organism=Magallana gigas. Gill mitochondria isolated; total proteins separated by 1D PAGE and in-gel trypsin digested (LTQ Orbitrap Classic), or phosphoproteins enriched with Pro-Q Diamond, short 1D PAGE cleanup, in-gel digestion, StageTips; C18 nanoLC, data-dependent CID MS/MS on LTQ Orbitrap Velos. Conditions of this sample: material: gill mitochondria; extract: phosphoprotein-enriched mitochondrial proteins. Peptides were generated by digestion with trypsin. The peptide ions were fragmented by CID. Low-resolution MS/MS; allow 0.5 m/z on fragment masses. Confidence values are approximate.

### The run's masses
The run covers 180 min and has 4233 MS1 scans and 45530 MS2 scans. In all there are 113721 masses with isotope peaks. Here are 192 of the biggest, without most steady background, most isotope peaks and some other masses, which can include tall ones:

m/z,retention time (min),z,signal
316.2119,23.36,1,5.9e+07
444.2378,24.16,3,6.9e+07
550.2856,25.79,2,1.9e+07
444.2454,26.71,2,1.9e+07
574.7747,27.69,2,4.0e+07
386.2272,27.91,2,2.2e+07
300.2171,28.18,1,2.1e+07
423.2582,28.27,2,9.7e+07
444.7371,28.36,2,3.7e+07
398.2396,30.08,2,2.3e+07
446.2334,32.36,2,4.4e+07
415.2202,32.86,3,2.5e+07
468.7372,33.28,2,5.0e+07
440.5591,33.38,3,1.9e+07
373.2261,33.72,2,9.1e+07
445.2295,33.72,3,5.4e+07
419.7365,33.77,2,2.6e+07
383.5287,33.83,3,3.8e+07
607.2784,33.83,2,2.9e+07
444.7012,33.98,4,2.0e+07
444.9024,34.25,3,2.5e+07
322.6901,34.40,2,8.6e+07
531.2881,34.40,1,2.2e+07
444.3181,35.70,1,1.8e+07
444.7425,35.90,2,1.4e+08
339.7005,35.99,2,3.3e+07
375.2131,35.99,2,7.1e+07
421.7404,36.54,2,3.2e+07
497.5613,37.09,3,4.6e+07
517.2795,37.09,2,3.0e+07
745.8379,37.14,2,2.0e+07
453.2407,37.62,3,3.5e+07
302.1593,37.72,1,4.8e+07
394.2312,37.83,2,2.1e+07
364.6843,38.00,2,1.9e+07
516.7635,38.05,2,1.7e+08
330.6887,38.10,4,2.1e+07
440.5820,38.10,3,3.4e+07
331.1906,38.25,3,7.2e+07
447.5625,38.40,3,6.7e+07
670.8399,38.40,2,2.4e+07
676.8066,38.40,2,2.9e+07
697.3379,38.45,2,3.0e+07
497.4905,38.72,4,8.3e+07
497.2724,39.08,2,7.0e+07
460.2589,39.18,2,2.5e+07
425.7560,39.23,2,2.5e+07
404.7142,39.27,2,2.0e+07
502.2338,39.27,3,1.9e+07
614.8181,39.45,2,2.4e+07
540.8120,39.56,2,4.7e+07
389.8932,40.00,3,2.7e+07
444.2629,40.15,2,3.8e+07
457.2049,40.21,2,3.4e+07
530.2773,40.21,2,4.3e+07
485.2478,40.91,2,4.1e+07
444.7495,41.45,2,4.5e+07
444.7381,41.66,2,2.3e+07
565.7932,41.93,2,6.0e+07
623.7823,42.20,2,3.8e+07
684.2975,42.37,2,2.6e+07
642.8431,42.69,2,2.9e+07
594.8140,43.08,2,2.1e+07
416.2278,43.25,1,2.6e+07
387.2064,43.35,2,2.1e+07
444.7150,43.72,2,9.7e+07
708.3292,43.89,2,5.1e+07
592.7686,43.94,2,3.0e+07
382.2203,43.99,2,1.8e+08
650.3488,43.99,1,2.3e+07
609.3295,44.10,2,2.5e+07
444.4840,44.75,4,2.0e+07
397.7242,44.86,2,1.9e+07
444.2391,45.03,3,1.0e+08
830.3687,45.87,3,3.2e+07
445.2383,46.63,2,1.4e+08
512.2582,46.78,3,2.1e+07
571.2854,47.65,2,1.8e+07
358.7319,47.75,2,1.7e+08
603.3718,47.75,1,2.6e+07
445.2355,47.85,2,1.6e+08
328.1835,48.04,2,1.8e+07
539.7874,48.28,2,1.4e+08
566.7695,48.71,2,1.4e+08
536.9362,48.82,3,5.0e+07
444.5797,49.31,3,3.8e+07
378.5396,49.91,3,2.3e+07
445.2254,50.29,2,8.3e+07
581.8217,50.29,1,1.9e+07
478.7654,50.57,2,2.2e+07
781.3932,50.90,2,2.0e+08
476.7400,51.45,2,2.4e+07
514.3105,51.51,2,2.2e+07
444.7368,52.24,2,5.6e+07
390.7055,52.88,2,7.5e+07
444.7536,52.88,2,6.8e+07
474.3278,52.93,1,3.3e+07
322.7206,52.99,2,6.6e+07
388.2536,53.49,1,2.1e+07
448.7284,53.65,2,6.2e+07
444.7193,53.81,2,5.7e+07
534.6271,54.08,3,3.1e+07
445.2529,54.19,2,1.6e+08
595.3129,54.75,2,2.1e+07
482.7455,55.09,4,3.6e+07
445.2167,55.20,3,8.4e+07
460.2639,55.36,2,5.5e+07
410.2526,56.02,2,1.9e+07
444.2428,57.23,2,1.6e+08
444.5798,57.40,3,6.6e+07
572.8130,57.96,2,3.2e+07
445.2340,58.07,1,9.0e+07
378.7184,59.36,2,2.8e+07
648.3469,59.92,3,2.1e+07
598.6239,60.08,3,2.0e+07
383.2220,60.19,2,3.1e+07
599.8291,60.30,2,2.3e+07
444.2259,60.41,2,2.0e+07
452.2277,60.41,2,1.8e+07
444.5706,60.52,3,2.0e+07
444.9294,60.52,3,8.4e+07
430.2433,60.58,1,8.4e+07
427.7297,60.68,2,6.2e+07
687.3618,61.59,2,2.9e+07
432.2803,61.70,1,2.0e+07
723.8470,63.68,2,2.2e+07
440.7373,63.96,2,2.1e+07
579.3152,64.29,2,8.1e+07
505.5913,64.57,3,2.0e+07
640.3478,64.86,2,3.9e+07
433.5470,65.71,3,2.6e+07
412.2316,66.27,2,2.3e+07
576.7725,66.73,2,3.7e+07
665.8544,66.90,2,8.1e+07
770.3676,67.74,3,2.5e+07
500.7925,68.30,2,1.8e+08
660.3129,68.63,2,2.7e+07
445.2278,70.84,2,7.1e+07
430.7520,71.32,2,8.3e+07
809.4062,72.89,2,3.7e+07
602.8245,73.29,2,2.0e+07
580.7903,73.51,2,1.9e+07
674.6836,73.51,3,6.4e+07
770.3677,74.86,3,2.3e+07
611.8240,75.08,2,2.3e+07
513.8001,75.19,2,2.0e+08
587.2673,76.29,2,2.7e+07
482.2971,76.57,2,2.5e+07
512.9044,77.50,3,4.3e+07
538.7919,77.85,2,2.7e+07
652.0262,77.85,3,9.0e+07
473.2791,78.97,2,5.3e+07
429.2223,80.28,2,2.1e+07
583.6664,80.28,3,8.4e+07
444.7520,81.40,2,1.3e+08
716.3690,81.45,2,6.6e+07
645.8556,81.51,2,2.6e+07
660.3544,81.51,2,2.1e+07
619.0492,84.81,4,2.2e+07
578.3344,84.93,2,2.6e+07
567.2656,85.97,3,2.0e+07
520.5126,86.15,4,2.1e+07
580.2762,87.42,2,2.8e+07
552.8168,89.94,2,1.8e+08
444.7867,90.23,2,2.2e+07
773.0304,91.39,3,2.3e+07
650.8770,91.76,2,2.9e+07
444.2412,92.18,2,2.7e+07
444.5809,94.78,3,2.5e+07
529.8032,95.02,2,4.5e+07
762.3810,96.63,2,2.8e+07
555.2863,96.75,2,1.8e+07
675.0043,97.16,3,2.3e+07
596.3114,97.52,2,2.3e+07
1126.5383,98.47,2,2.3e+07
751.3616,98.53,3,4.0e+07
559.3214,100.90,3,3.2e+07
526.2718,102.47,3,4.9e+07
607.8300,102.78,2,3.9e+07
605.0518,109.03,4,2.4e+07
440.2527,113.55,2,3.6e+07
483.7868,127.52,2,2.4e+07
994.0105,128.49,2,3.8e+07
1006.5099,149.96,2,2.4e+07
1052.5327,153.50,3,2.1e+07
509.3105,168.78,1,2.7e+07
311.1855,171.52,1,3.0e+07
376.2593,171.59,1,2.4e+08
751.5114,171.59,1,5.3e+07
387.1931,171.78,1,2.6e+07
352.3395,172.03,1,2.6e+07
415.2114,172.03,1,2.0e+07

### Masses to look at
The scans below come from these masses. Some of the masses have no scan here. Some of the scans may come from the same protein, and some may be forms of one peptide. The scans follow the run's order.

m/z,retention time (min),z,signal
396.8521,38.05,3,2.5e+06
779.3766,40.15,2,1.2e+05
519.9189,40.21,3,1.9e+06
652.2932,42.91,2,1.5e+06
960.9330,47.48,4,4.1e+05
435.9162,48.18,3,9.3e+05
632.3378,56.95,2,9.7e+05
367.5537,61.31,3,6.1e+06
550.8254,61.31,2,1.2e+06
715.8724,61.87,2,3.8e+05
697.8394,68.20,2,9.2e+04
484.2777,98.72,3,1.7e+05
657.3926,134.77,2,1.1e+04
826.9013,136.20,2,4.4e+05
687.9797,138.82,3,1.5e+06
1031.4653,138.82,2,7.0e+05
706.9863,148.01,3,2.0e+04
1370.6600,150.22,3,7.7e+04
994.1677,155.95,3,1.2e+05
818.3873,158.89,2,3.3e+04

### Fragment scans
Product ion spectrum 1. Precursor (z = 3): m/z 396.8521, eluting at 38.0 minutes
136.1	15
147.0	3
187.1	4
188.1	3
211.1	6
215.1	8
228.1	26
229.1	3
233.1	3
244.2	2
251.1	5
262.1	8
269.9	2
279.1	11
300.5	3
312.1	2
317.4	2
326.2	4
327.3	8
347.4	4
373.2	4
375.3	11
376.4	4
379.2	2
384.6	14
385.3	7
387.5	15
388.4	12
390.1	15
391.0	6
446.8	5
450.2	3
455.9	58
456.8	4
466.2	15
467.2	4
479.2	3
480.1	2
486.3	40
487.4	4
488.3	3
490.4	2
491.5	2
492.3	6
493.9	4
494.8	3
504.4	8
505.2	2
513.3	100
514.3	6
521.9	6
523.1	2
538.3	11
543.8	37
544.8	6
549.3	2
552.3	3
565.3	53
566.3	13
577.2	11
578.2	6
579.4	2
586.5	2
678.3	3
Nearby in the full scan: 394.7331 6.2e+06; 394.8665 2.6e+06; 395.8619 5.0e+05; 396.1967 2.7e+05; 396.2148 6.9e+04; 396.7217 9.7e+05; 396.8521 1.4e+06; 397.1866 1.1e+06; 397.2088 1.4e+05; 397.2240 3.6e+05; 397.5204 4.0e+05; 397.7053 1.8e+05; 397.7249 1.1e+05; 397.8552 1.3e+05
Matched peaks: 147.0 = y1, 262.1 = y2, 375.3 = y3, 538.3 = y4, 455.9 = y7^2, 513.3 = y8^2, 279.1 = b2, 244.2 = y2-18, 504.4 = y8-18^2, 251.1 = a2, 136.1 = immonium Y
Call: YDDKEYLDK
Match confidence: secure

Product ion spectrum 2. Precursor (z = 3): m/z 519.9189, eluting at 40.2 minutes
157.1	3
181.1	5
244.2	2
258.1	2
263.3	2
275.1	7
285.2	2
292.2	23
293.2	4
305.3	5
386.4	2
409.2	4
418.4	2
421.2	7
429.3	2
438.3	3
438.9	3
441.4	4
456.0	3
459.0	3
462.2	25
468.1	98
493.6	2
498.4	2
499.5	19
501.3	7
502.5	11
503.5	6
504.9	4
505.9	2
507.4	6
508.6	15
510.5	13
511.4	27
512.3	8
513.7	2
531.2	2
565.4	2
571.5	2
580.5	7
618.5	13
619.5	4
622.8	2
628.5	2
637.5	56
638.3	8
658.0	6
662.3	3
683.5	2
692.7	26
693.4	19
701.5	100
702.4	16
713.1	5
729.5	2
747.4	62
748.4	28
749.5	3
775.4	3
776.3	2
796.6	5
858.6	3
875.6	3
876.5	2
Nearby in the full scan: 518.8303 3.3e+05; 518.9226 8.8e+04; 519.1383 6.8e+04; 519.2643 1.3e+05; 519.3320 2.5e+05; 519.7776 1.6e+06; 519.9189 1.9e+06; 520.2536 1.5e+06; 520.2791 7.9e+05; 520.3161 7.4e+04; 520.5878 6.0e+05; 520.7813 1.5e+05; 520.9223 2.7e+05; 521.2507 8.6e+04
Matched peaks: 409.2 = y6^2, 459.0 = y7^2, 580.5 = y9^2, 637.5 = y10^2, 701.5 = y11^2, 468.1 = y11^3, 692.7 = b12^2 or y11-18^2
Call: GVQNENVDHYVQR
Match confidence: secure

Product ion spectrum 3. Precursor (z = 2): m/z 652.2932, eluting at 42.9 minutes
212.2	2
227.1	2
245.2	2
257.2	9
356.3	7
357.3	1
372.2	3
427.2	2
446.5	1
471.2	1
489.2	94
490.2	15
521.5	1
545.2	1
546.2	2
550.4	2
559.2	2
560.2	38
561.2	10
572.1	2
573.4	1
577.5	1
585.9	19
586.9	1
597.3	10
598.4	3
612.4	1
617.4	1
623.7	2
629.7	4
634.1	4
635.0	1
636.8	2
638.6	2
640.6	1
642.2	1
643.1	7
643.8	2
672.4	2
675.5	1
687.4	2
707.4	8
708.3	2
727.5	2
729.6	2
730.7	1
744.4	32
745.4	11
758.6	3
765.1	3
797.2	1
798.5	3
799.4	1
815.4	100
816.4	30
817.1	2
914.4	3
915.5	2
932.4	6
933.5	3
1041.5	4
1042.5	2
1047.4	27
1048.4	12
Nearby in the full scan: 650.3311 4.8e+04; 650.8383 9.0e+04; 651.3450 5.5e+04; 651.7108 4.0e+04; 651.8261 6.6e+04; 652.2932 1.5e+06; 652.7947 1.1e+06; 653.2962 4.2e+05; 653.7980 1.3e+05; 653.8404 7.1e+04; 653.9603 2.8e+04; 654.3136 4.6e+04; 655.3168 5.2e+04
Matched peaks: 489.2 = y4, 560.2 = y5, 707.4 = y6, 932.4 = y8, 1047.4 = y9, 257.2 = b2, 372.2 = b3, 597.3 = b5, 744.4 = b6, 815.4 = b7, 1041.5 = b9, 585.9 = b10^2, 914.4 = y8-18, 798.5 = b7-17, 490.2 = y4 isotope, 561.2 = y5 isotope, 598.4 = b5 isotope, 708.3 = y6 isotope, 745.4 = b6 isotope, 799.4 = b7-17 isotope, 816.4 = b7 isotope, 933.5 = y8 isotope, 1042.5 = b9 isotope, 1048.4 = y9 isotope
Call: [Carbamidomethyl]-AKDPQFAPEED
Match confidence: favoured

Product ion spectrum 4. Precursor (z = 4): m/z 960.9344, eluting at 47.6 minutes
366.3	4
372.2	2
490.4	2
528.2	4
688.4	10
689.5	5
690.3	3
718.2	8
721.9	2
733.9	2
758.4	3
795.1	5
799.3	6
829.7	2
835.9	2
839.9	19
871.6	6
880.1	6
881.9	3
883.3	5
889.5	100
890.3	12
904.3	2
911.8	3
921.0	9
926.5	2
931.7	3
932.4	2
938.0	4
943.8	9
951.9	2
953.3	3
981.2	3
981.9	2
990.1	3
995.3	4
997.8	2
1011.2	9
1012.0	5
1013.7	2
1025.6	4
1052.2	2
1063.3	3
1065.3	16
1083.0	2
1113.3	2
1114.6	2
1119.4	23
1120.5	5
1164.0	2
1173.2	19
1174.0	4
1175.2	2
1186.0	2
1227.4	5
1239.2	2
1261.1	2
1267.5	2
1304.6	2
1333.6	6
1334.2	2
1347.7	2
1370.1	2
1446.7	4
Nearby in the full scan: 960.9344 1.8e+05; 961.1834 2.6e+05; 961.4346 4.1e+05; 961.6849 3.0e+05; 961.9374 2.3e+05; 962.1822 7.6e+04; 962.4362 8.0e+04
Matched peaks: no assignments
Call: no confident match

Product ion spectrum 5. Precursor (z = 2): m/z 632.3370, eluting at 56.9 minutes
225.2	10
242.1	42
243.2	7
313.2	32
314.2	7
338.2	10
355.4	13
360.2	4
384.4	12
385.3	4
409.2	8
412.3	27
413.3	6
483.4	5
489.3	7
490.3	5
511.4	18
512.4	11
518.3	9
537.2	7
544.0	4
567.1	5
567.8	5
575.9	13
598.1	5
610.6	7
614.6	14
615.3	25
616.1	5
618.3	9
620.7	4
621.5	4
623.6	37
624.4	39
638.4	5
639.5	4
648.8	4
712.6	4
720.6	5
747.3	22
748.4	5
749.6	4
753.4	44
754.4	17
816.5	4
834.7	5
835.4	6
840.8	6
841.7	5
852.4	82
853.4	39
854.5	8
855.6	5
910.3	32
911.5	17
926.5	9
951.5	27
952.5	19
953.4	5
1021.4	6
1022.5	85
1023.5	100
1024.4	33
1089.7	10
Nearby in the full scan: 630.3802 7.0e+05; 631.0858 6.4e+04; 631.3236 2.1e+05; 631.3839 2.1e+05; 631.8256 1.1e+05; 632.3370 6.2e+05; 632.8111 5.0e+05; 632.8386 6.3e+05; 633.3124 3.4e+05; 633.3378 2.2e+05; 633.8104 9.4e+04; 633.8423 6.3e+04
Matched peaks: 338.2 = y2, 409.2 = y3, 537.2 = y4, 638.4 = y5, 753.4 = y6, 852.4 = y7, 951.5 = y8, 1022.5 = y9, 575.9 = y10^2, 242.1 = b2, 313.2 = b3, 412.3 = b4, 511.4 = b5, 926.5 = b9, 1089.7 = b10, 835.4 = y7-17, 225.2 = b2-17, 483.4 = a5, 623.6 = precursor-18^2, 413.3 = b4 isotope, 754.4 = y6 isotope, 853.4 = y7 isotope, 952.5 = y8 isotope
Call: LQAVVDTQAYR
Match confidence: secure

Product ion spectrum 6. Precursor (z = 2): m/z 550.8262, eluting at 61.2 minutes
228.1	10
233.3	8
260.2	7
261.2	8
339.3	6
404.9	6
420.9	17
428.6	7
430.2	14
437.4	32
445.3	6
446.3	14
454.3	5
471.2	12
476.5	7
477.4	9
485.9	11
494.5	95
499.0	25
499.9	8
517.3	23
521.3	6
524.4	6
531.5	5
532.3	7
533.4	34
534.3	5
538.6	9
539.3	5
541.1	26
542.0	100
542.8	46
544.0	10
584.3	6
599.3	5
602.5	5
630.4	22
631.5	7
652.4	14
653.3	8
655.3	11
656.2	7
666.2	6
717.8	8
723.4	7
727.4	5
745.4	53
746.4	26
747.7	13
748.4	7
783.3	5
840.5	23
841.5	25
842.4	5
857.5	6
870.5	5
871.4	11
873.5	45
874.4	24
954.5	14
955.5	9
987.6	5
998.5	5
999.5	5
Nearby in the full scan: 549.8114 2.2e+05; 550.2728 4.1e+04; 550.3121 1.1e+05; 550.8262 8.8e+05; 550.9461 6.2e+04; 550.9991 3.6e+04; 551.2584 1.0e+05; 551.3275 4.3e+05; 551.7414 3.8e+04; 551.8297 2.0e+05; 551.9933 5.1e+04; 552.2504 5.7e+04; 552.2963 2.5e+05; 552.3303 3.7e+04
Matched peaks: 260.2 = y2, 446.3 = y3, 517.3 = y4, 630.4 = y5, 745.4 = y6, 873.5 = y7, 437.4 = y7^2, 987.6 = y8, 494.5 = y8^2, 228.1 = b2, 471.2 = b4, 584.3 = b5, 655.3 = b6, 841.5 = b7, 954.5 = b8, 727.4 = y6-18, 454.3 = b4-17, 542.0 = precursor-18^2, 631.5 = y5 isotope, 746.4 = y6 isotope, 842.4 = b7 isotope, 874.4 = y7 isotope, 955.5 = b8 isotope
Call: INKDIAWLK
Match confidence: secure

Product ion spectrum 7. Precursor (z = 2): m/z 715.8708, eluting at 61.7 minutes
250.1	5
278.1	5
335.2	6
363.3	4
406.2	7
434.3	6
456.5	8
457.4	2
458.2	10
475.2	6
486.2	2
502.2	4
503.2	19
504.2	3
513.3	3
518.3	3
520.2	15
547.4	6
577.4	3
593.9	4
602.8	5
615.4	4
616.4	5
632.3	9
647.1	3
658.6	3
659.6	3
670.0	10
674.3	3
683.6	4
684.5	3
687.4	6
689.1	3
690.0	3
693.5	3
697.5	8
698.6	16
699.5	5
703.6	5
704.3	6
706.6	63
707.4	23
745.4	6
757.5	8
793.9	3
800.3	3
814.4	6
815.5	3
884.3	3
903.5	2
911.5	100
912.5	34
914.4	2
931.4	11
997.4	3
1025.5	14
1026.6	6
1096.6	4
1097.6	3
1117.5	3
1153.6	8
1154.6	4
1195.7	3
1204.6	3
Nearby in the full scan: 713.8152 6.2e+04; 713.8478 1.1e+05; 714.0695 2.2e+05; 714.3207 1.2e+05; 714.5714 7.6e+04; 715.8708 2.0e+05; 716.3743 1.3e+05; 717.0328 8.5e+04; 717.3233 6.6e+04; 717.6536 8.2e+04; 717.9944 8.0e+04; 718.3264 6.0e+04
Matched peaks: no assignments
Call: unassigned

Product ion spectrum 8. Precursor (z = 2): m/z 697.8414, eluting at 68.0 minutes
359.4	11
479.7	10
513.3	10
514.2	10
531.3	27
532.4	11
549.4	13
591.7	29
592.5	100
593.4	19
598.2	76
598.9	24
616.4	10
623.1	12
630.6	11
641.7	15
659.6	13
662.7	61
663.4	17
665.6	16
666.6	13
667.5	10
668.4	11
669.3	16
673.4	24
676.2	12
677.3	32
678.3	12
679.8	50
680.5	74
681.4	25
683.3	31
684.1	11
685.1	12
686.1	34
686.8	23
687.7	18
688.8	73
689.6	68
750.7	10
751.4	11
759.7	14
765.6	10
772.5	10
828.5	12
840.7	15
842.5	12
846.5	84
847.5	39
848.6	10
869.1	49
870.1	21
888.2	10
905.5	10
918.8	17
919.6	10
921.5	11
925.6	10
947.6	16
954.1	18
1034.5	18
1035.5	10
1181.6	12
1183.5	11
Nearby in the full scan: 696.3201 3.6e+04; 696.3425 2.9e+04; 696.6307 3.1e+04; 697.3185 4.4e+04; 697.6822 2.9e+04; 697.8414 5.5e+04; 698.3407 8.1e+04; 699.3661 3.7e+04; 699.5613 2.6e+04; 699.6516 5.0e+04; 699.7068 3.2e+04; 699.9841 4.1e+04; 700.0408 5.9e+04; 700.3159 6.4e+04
Matched peaks: 846.5 = y8, 947.6 = y9, 1034.5 = y10, 1181.6 = y11, 549.4 = b5, 531.3 = b5-18, 688.8 = precursor-18^2, 847.5 = y8 isotope, 1035.5 = y10 isotope
Call: VNFSTPEMAATAR
Match confidence: probable

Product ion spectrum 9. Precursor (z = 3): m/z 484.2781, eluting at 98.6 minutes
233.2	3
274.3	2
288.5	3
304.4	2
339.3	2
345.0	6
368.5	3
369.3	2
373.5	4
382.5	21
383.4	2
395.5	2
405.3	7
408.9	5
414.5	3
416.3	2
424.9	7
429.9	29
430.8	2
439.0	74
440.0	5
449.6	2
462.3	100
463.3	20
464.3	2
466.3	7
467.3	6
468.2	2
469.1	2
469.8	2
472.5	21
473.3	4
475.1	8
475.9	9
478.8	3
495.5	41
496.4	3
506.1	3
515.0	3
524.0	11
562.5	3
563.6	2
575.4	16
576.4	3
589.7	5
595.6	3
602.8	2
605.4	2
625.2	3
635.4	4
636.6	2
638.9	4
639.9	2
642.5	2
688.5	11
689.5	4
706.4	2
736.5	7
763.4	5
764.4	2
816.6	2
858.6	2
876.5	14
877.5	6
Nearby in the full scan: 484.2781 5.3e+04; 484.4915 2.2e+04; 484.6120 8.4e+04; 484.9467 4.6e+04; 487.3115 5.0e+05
Matched peaks: 274.3 = y2, 405.3 = y3, 462.3 = y4, 575.4 = y5, 688.5 = y6, 816.6 = y7, 408.9 = y7^2, 635.4 = b6, 763.4 = b7, 382.5 = b7^2, 876.5 = b8, 439.0 = b8^2, 495.5 = b9^2, 524.0 = b10^2, 638.9 = b12^2, 429.9 = b8-18^2, 463.3 = y4 isotope, 576.4 = y5 isotope, 636.6 = b6 isotope, 689.5 = y6 isotope, 764.4 = b7 isotope, 877.5 = b8 isotope
Call: SHSIPIQLLGMVR
Match confidence: secure

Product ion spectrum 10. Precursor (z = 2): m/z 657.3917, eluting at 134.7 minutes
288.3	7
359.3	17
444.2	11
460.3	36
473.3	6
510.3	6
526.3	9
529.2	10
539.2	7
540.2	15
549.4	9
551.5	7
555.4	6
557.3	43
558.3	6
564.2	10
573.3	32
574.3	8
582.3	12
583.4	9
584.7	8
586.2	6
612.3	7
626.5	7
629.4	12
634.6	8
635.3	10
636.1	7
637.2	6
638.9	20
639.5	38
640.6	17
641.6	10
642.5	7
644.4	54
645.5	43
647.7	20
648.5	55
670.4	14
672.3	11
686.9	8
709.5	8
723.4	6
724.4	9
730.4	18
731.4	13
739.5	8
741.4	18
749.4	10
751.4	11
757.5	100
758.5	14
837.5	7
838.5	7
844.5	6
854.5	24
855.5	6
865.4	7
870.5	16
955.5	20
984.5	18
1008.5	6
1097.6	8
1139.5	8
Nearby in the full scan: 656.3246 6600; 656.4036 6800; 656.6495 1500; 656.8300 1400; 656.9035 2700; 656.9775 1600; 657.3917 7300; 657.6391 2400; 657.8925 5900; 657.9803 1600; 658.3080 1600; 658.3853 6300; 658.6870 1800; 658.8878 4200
Matched peaks: 288.3 = y2, 359.3 = y3, 460.3 = y4, 573.3 = y5, 644.4 = y6, 757.5 = y7, 870.5 = y8, 984.5 = y9, 1097.6 = y10, 549.4 = y10^2, 444.2 = b4, 557.3 = b5, 670.4 = b6, 741.4 = b7, 854.5 = b8, 955.5 = b9, 1139.5 = b11, 555.4 = y5-18, 626.5 = y6-18, 739.5 = y7-18, 539.2 = b5-18, 540.2 = b5-17, 723.4 = b7-18, 724.4 = b7-17, 837.5 = b8-17, 1008.5 = b10-18, 529.2 = a5, 648.5 = precursor-18^2, 558.3 = b5 isotope, 574.3 = y5 isotope, 758.5 = y7 isotope, 855.5 = b8 isotope
Call: TDINILALTALR
Match confidence: secure

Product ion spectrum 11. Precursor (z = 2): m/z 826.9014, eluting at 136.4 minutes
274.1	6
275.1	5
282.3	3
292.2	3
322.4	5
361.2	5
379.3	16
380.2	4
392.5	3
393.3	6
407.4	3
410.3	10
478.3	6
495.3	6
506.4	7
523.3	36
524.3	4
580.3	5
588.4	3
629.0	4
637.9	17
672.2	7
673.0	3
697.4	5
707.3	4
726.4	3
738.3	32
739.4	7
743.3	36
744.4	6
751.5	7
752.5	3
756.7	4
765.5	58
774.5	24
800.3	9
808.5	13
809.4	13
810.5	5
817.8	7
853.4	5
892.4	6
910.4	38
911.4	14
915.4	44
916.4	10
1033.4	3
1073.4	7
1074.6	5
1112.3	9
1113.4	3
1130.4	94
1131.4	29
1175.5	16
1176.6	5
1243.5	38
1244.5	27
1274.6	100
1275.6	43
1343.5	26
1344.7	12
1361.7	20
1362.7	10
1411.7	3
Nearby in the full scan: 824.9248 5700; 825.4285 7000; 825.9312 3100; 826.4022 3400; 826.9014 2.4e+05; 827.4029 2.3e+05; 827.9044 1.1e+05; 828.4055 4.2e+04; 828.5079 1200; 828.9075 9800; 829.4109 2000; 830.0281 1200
Matched peaks: 292.2 = y2, 478.3 = y4, 738.3 = y6, 853.4 = y7, 910.4 = y8, 1073.4 = y9, 1130.4 = y10, 1243.5 = y11, 1411.7 = y13, 410.3 = b4, 523.3 = b5, 580.3 = b6, 743.3 = b7, 800.3 = b8, 915.4 = b9, 1175.5 = b11, 1274.6 = b12, 1361.7 = b13, 274.1 = y2-18, 892.4 = y8-18, 393.3 = b4-17, 506.4 = b5-17, 726.4 = b7-17, 1343.5 = b13-18, 495.3 = a5, 817.8 = precursor-18^2, 524.3 = b5 isotope, 739.4 = y6 isotope, 744.4 = b7 isotope, 911.4 = y8 isotope, 916.4 = b9 isotope, 1074.6 = y9 isotope, 1131.4 = y10 isotope, 1176.6 = b11 isotope, 1244.5 = y11 isotope, 1275.6 = b12 isotope, 1344.7 = b13-18 isotope, 1362.7 = b13 isotope
Call: QLPAIGYGDPYVSWS
Match confidence: secure

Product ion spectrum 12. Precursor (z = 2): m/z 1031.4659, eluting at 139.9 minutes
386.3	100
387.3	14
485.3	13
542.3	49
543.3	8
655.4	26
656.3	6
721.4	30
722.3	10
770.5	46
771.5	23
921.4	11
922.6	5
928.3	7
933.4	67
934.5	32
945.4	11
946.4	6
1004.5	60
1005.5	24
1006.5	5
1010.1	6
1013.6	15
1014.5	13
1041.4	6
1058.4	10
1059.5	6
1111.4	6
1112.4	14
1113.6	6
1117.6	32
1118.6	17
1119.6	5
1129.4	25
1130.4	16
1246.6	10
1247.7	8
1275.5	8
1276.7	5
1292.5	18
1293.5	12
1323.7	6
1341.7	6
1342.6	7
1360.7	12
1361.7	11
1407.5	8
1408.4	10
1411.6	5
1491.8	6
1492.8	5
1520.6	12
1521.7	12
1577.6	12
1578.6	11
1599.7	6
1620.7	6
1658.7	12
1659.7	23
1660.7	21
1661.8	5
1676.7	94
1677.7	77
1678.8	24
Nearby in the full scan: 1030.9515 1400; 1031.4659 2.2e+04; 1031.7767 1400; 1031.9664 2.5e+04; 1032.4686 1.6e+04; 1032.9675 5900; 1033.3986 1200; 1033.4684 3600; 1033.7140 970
Matched peaks: 386.3 = y3, 485.3 = y4, 542.3 = y5, 655.4 = y6, 770.5 = y7, 933.4 = y8, 1004.5 = y9, 1117.6 = y10, 1246.6 = y11, 1360.7 = y12, 1491.8 = y13, 1620.7 = y14, 945.4 = b7, 1058.4 = b8, 1129.4 = b9, 1292.5 = b10, 1407.5 = b11, 1520.6 = b12, 1577.6 = b13, 1676.7 = b14, 1342.6 = y12-18, 928.3 = b7-17, 1041.4 = b8-17, 1111.4 = b9-18, 1112.4 = b9-17, 1275.5 = b10-17, 1658.7 = b14-18, 1659.7 = b14-17, 387.3 = y3 isotope, 656.3 = y6 isotope, 771.5 = y7 isotope, 934.5 = y8 isotope, 946.4 = b7 isotope, 1005.5 = y9 isotope, 1059.5 = b8 isotope, 1113.6 = b9-17 isotope, 1118.6 = y10 isotope, 1130.4 = b9 isotope, 1247.7 = y11 isotope, 1276.7 = b10-17 isotope, 1293.5 = b10 isotope, 1361.7 = y12 isotope, 1492.8 = y13 isotope, 1521.7 = b12 isotope, 1578.6 = b13 isotope, 1660.7 = b14-17 isotope, 1677.7 = b14 isotope
Call: YYDEMNELAYDLGVPNR
Match confidence: secure

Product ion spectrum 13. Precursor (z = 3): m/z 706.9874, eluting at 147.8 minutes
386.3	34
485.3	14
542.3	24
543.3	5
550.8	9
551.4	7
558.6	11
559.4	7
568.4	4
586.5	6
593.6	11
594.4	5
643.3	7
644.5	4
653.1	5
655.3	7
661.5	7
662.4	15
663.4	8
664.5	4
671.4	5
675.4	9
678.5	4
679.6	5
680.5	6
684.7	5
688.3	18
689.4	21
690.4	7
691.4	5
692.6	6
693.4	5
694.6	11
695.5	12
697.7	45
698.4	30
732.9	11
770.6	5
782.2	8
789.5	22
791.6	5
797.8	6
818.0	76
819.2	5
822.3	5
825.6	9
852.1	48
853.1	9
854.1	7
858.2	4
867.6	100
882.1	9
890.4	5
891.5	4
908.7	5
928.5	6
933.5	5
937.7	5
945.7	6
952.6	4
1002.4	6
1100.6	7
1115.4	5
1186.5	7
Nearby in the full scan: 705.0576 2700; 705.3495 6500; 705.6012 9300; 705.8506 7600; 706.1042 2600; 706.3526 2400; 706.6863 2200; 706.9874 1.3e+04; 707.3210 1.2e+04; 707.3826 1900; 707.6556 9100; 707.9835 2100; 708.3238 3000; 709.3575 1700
Matched peaks: 386.3 = y3, 485.3 = y4, 542.3 = y5, 770.6 = y7, 933.5 = y8, 1002.4 = b7, 1115.4 = b8, 558.6 = b8^2, 1186.5 = b9, 593.6 = b9^2, 675.4 = b10^2, 732.9 = b11^2, 789.5 = b12^2, 818.0 = b13^2, 867.6 = b14^2, 543.3 = y5 isotope
Call: [Carbamidomethyl]-YYDEMNELAYDLGVPNR
Match confidence: outside chance

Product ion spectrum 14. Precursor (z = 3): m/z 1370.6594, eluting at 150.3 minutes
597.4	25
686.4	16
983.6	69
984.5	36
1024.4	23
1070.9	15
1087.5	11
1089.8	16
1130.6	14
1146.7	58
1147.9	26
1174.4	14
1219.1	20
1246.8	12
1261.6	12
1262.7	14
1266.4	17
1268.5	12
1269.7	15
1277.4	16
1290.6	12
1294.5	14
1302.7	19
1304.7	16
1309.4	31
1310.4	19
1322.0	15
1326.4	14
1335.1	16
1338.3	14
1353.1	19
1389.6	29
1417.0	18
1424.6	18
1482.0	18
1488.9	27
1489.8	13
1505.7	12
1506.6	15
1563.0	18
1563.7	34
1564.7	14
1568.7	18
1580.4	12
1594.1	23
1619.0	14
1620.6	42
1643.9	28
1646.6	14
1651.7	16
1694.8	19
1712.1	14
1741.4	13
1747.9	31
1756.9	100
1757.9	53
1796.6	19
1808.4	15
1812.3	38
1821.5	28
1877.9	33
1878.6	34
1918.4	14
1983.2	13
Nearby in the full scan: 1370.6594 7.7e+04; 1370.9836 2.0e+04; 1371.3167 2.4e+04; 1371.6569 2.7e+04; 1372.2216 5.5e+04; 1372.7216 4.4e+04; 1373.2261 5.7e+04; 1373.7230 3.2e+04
Matched peaks: no assignments
Call: not identified

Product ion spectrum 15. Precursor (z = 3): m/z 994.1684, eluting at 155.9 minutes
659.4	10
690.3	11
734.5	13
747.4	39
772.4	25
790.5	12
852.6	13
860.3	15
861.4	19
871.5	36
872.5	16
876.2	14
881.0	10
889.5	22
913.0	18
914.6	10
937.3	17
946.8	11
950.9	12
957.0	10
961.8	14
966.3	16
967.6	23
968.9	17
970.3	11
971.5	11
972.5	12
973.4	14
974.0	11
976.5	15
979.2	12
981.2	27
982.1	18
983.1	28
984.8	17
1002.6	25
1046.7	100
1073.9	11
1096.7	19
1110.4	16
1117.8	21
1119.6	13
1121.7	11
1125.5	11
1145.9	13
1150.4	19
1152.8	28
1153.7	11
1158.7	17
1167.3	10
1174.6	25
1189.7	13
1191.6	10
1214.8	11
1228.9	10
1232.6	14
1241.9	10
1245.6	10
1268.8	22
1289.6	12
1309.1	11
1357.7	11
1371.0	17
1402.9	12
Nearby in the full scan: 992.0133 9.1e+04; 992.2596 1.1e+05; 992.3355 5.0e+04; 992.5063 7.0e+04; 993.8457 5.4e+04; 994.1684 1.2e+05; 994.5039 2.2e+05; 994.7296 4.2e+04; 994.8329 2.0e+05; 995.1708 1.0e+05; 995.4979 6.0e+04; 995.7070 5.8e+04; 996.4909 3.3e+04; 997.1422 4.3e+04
Matched peaks: 747.4 = y6, 1174.6 = y10, 1245.6 = y11, 1046.7 = y19^2, 1152.8 = y21^2, 790.5 = b7, 889.5 = b8, 1002.6 = b9, 1117.8 = b21^2, 1189.7 = b23^2, 972.5 = y8-17, 772.4 = b7-18, 871.5 = b8-18, 872.5 = b8-18 isotope
Call: SYSPELIVLPYLDSASAGQEIGSWIER
Match confidence: probable

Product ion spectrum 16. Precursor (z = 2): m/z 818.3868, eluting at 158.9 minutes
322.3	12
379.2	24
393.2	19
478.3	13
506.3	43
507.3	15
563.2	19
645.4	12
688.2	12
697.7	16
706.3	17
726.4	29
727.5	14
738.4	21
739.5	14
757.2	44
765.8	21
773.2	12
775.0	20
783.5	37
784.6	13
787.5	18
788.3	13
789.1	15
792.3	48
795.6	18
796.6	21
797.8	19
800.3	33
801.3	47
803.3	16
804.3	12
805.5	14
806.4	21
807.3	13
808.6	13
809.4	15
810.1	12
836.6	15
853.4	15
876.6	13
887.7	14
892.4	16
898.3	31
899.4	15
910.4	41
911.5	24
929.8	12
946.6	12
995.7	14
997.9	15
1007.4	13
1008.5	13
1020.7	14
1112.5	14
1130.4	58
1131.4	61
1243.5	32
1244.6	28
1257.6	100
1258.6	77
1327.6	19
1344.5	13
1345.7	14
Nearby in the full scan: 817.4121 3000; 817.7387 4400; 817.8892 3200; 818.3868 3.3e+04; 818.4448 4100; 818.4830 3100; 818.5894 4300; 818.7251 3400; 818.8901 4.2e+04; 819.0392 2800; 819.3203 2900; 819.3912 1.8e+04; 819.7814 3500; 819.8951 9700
Relative to scan 11, this peptide measures about 17.03 Da lighter. The peaks in common include that scan's y6, y7, y8, y10 and y11. Moved by the same mass: scan 11's b4 to 393.2, b5 to 506.3, b6 to 563.2, b7 to 726.4, b8 to 783.5.
Matched peaks: 379.2 = y3, 738.4 = y6, 853.4 = y7, 910.4 = y8, 1130.4 = y10, 1243.5 = y11, 393.2 = b4, 506.3 = b5, 563.2 = b6, 726.4 = b7, 783.5 = b8, 898.3 = b9, 1257.6 = b12, 892.4 = y8-18, 1327.6 = b13-17, 478.3 = y4 or a5, 809.4 = precursor-18^2, 507.3 = b5 isotope, 727.5 = b7 isotope, 784.6 = b8 isotope, 899.4 = b9 isotope, 911.5 = y8 isotope, 1244.6 = y11 isotope, 1258.6 = b12 isotope
Call: [Gln->pyro-Glu]-QLPAIGYGDPYVSWS
Match confidence: secure

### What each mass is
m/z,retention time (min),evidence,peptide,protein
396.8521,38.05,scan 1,YDDKEYLDK,Voltage-dependent calcium channel gamma-5 subunit (K1QX73)
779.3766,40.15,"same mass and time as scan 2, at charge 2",GVQNENVDHYVQR,Ras GTPase-activating-like protein IQGAP1 (A0A8W8HRH0)
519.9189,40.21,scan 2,GVQNENVDHYVQR,Ras GTPase-activating-like protein IQGAP1 (A0A8W8HRH0)
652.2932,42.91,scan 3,[Carbamidomethyl]-AKDPQFAPEED (uncertain),"ATP synthase F(0) complex subunit e, mitochondrial (K1REP0), if the peptide is right"
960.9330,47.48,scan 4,unlabelled,-
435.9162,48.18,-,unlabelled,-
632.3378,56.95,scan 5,LQAVVDTQAYR,Ras GTPase-activating-like protein IQGAP1 (A0A8W8HRH0)
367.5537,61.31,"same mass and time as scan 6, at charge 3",INKDIAWLK,"ATP synthase F(0) complex subunit e, mitochondrial (K1REP0)"
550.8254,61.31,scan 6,INKDIAWLK,"ATP synthase F(0) complex subunit e, mitochondrial (K1REP0)"
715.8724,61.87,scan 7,unlabelled,-
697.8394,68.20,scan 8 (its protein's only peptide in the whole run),VNFSTPEMAATAR,Calcipressin-1 (K1PT02) (rests on one peptide)
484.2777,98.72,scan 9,SHSIPIQLLGMVR,ATP-dependent (S)-NAD(P)H-hydrate dehydratase (A0A8W8LG65)
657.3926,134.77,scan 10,TDINILALTALR,Interferon-induced protein 44-like protein (K1Q6I4)
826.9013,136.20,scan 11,QLPAIGYGDPYVSWS,Voltage-dependent calcium channel gamma-5 subunit (K1QX73)
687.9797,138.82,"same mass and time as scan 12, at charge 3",YYDEMNELAYDLGVPNR,"ATP synthase F(0) complex subunit e, mitochondrial (K1REP0)"
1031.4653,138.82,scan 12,YYDEMNELAYDLGVPNR,"ATP synthase F(0) complex subunit e, mitochondrial (K1REP0)"
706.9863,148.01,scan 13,[Carbamidomethyl]-YYDEMNELAYDLGVPNR (only a guess),"ATP synthase F(0) complex subunit e, mitochondrial (K1REP0), if the peptide is right"
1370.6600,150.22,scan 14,unlabelled,-
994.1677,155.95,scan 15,SYSPELIVLPYLDSASAGQEIGSWIER,ATP-dependent (S)-NAD(P)H-hydrate dehydratase (A0A8W8LG65)
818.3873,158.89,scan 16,[Gln->pyro-Glu]-QLPAIGYGDPYVSWS,Voltage-dependent calcium channel gamma-5 subunit (K1QX73)

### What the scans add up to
- Scans 1, 11 and 16: 2 peptides of Voltage-dependent calcium channel gamma-5 subunit (CGI_10008416, K1QX73, Magallana gigas). These scans cover residues 231-239 and 276-290 of its 290 residues.
- Scans 2 and 5: 2 peptides of Ras GTPase-activating-like protein IQGAP1 (A0A8W8HRH0, Magallana gigas). These scans cover residues 334-346 and 566-576 of its 1658 residues.
- Scans 6 and 12: 2 peptides of ATP synthase F(0) complex subunit e, mitochondrial (CGI_10028023, K1REP0, Magallana gigas). These scans cover residues 59-84 of its 101 residues. Scans 3 and 13 may belong here too.
- Scans 9 and 15: 2 peptides of ATP-dependent (S)-NAD(P)H-hydrate dehydratase (A0A8W8LG65, Magallana gigas). These scans cover residues 32-44 and 104-130 of its 312 residues.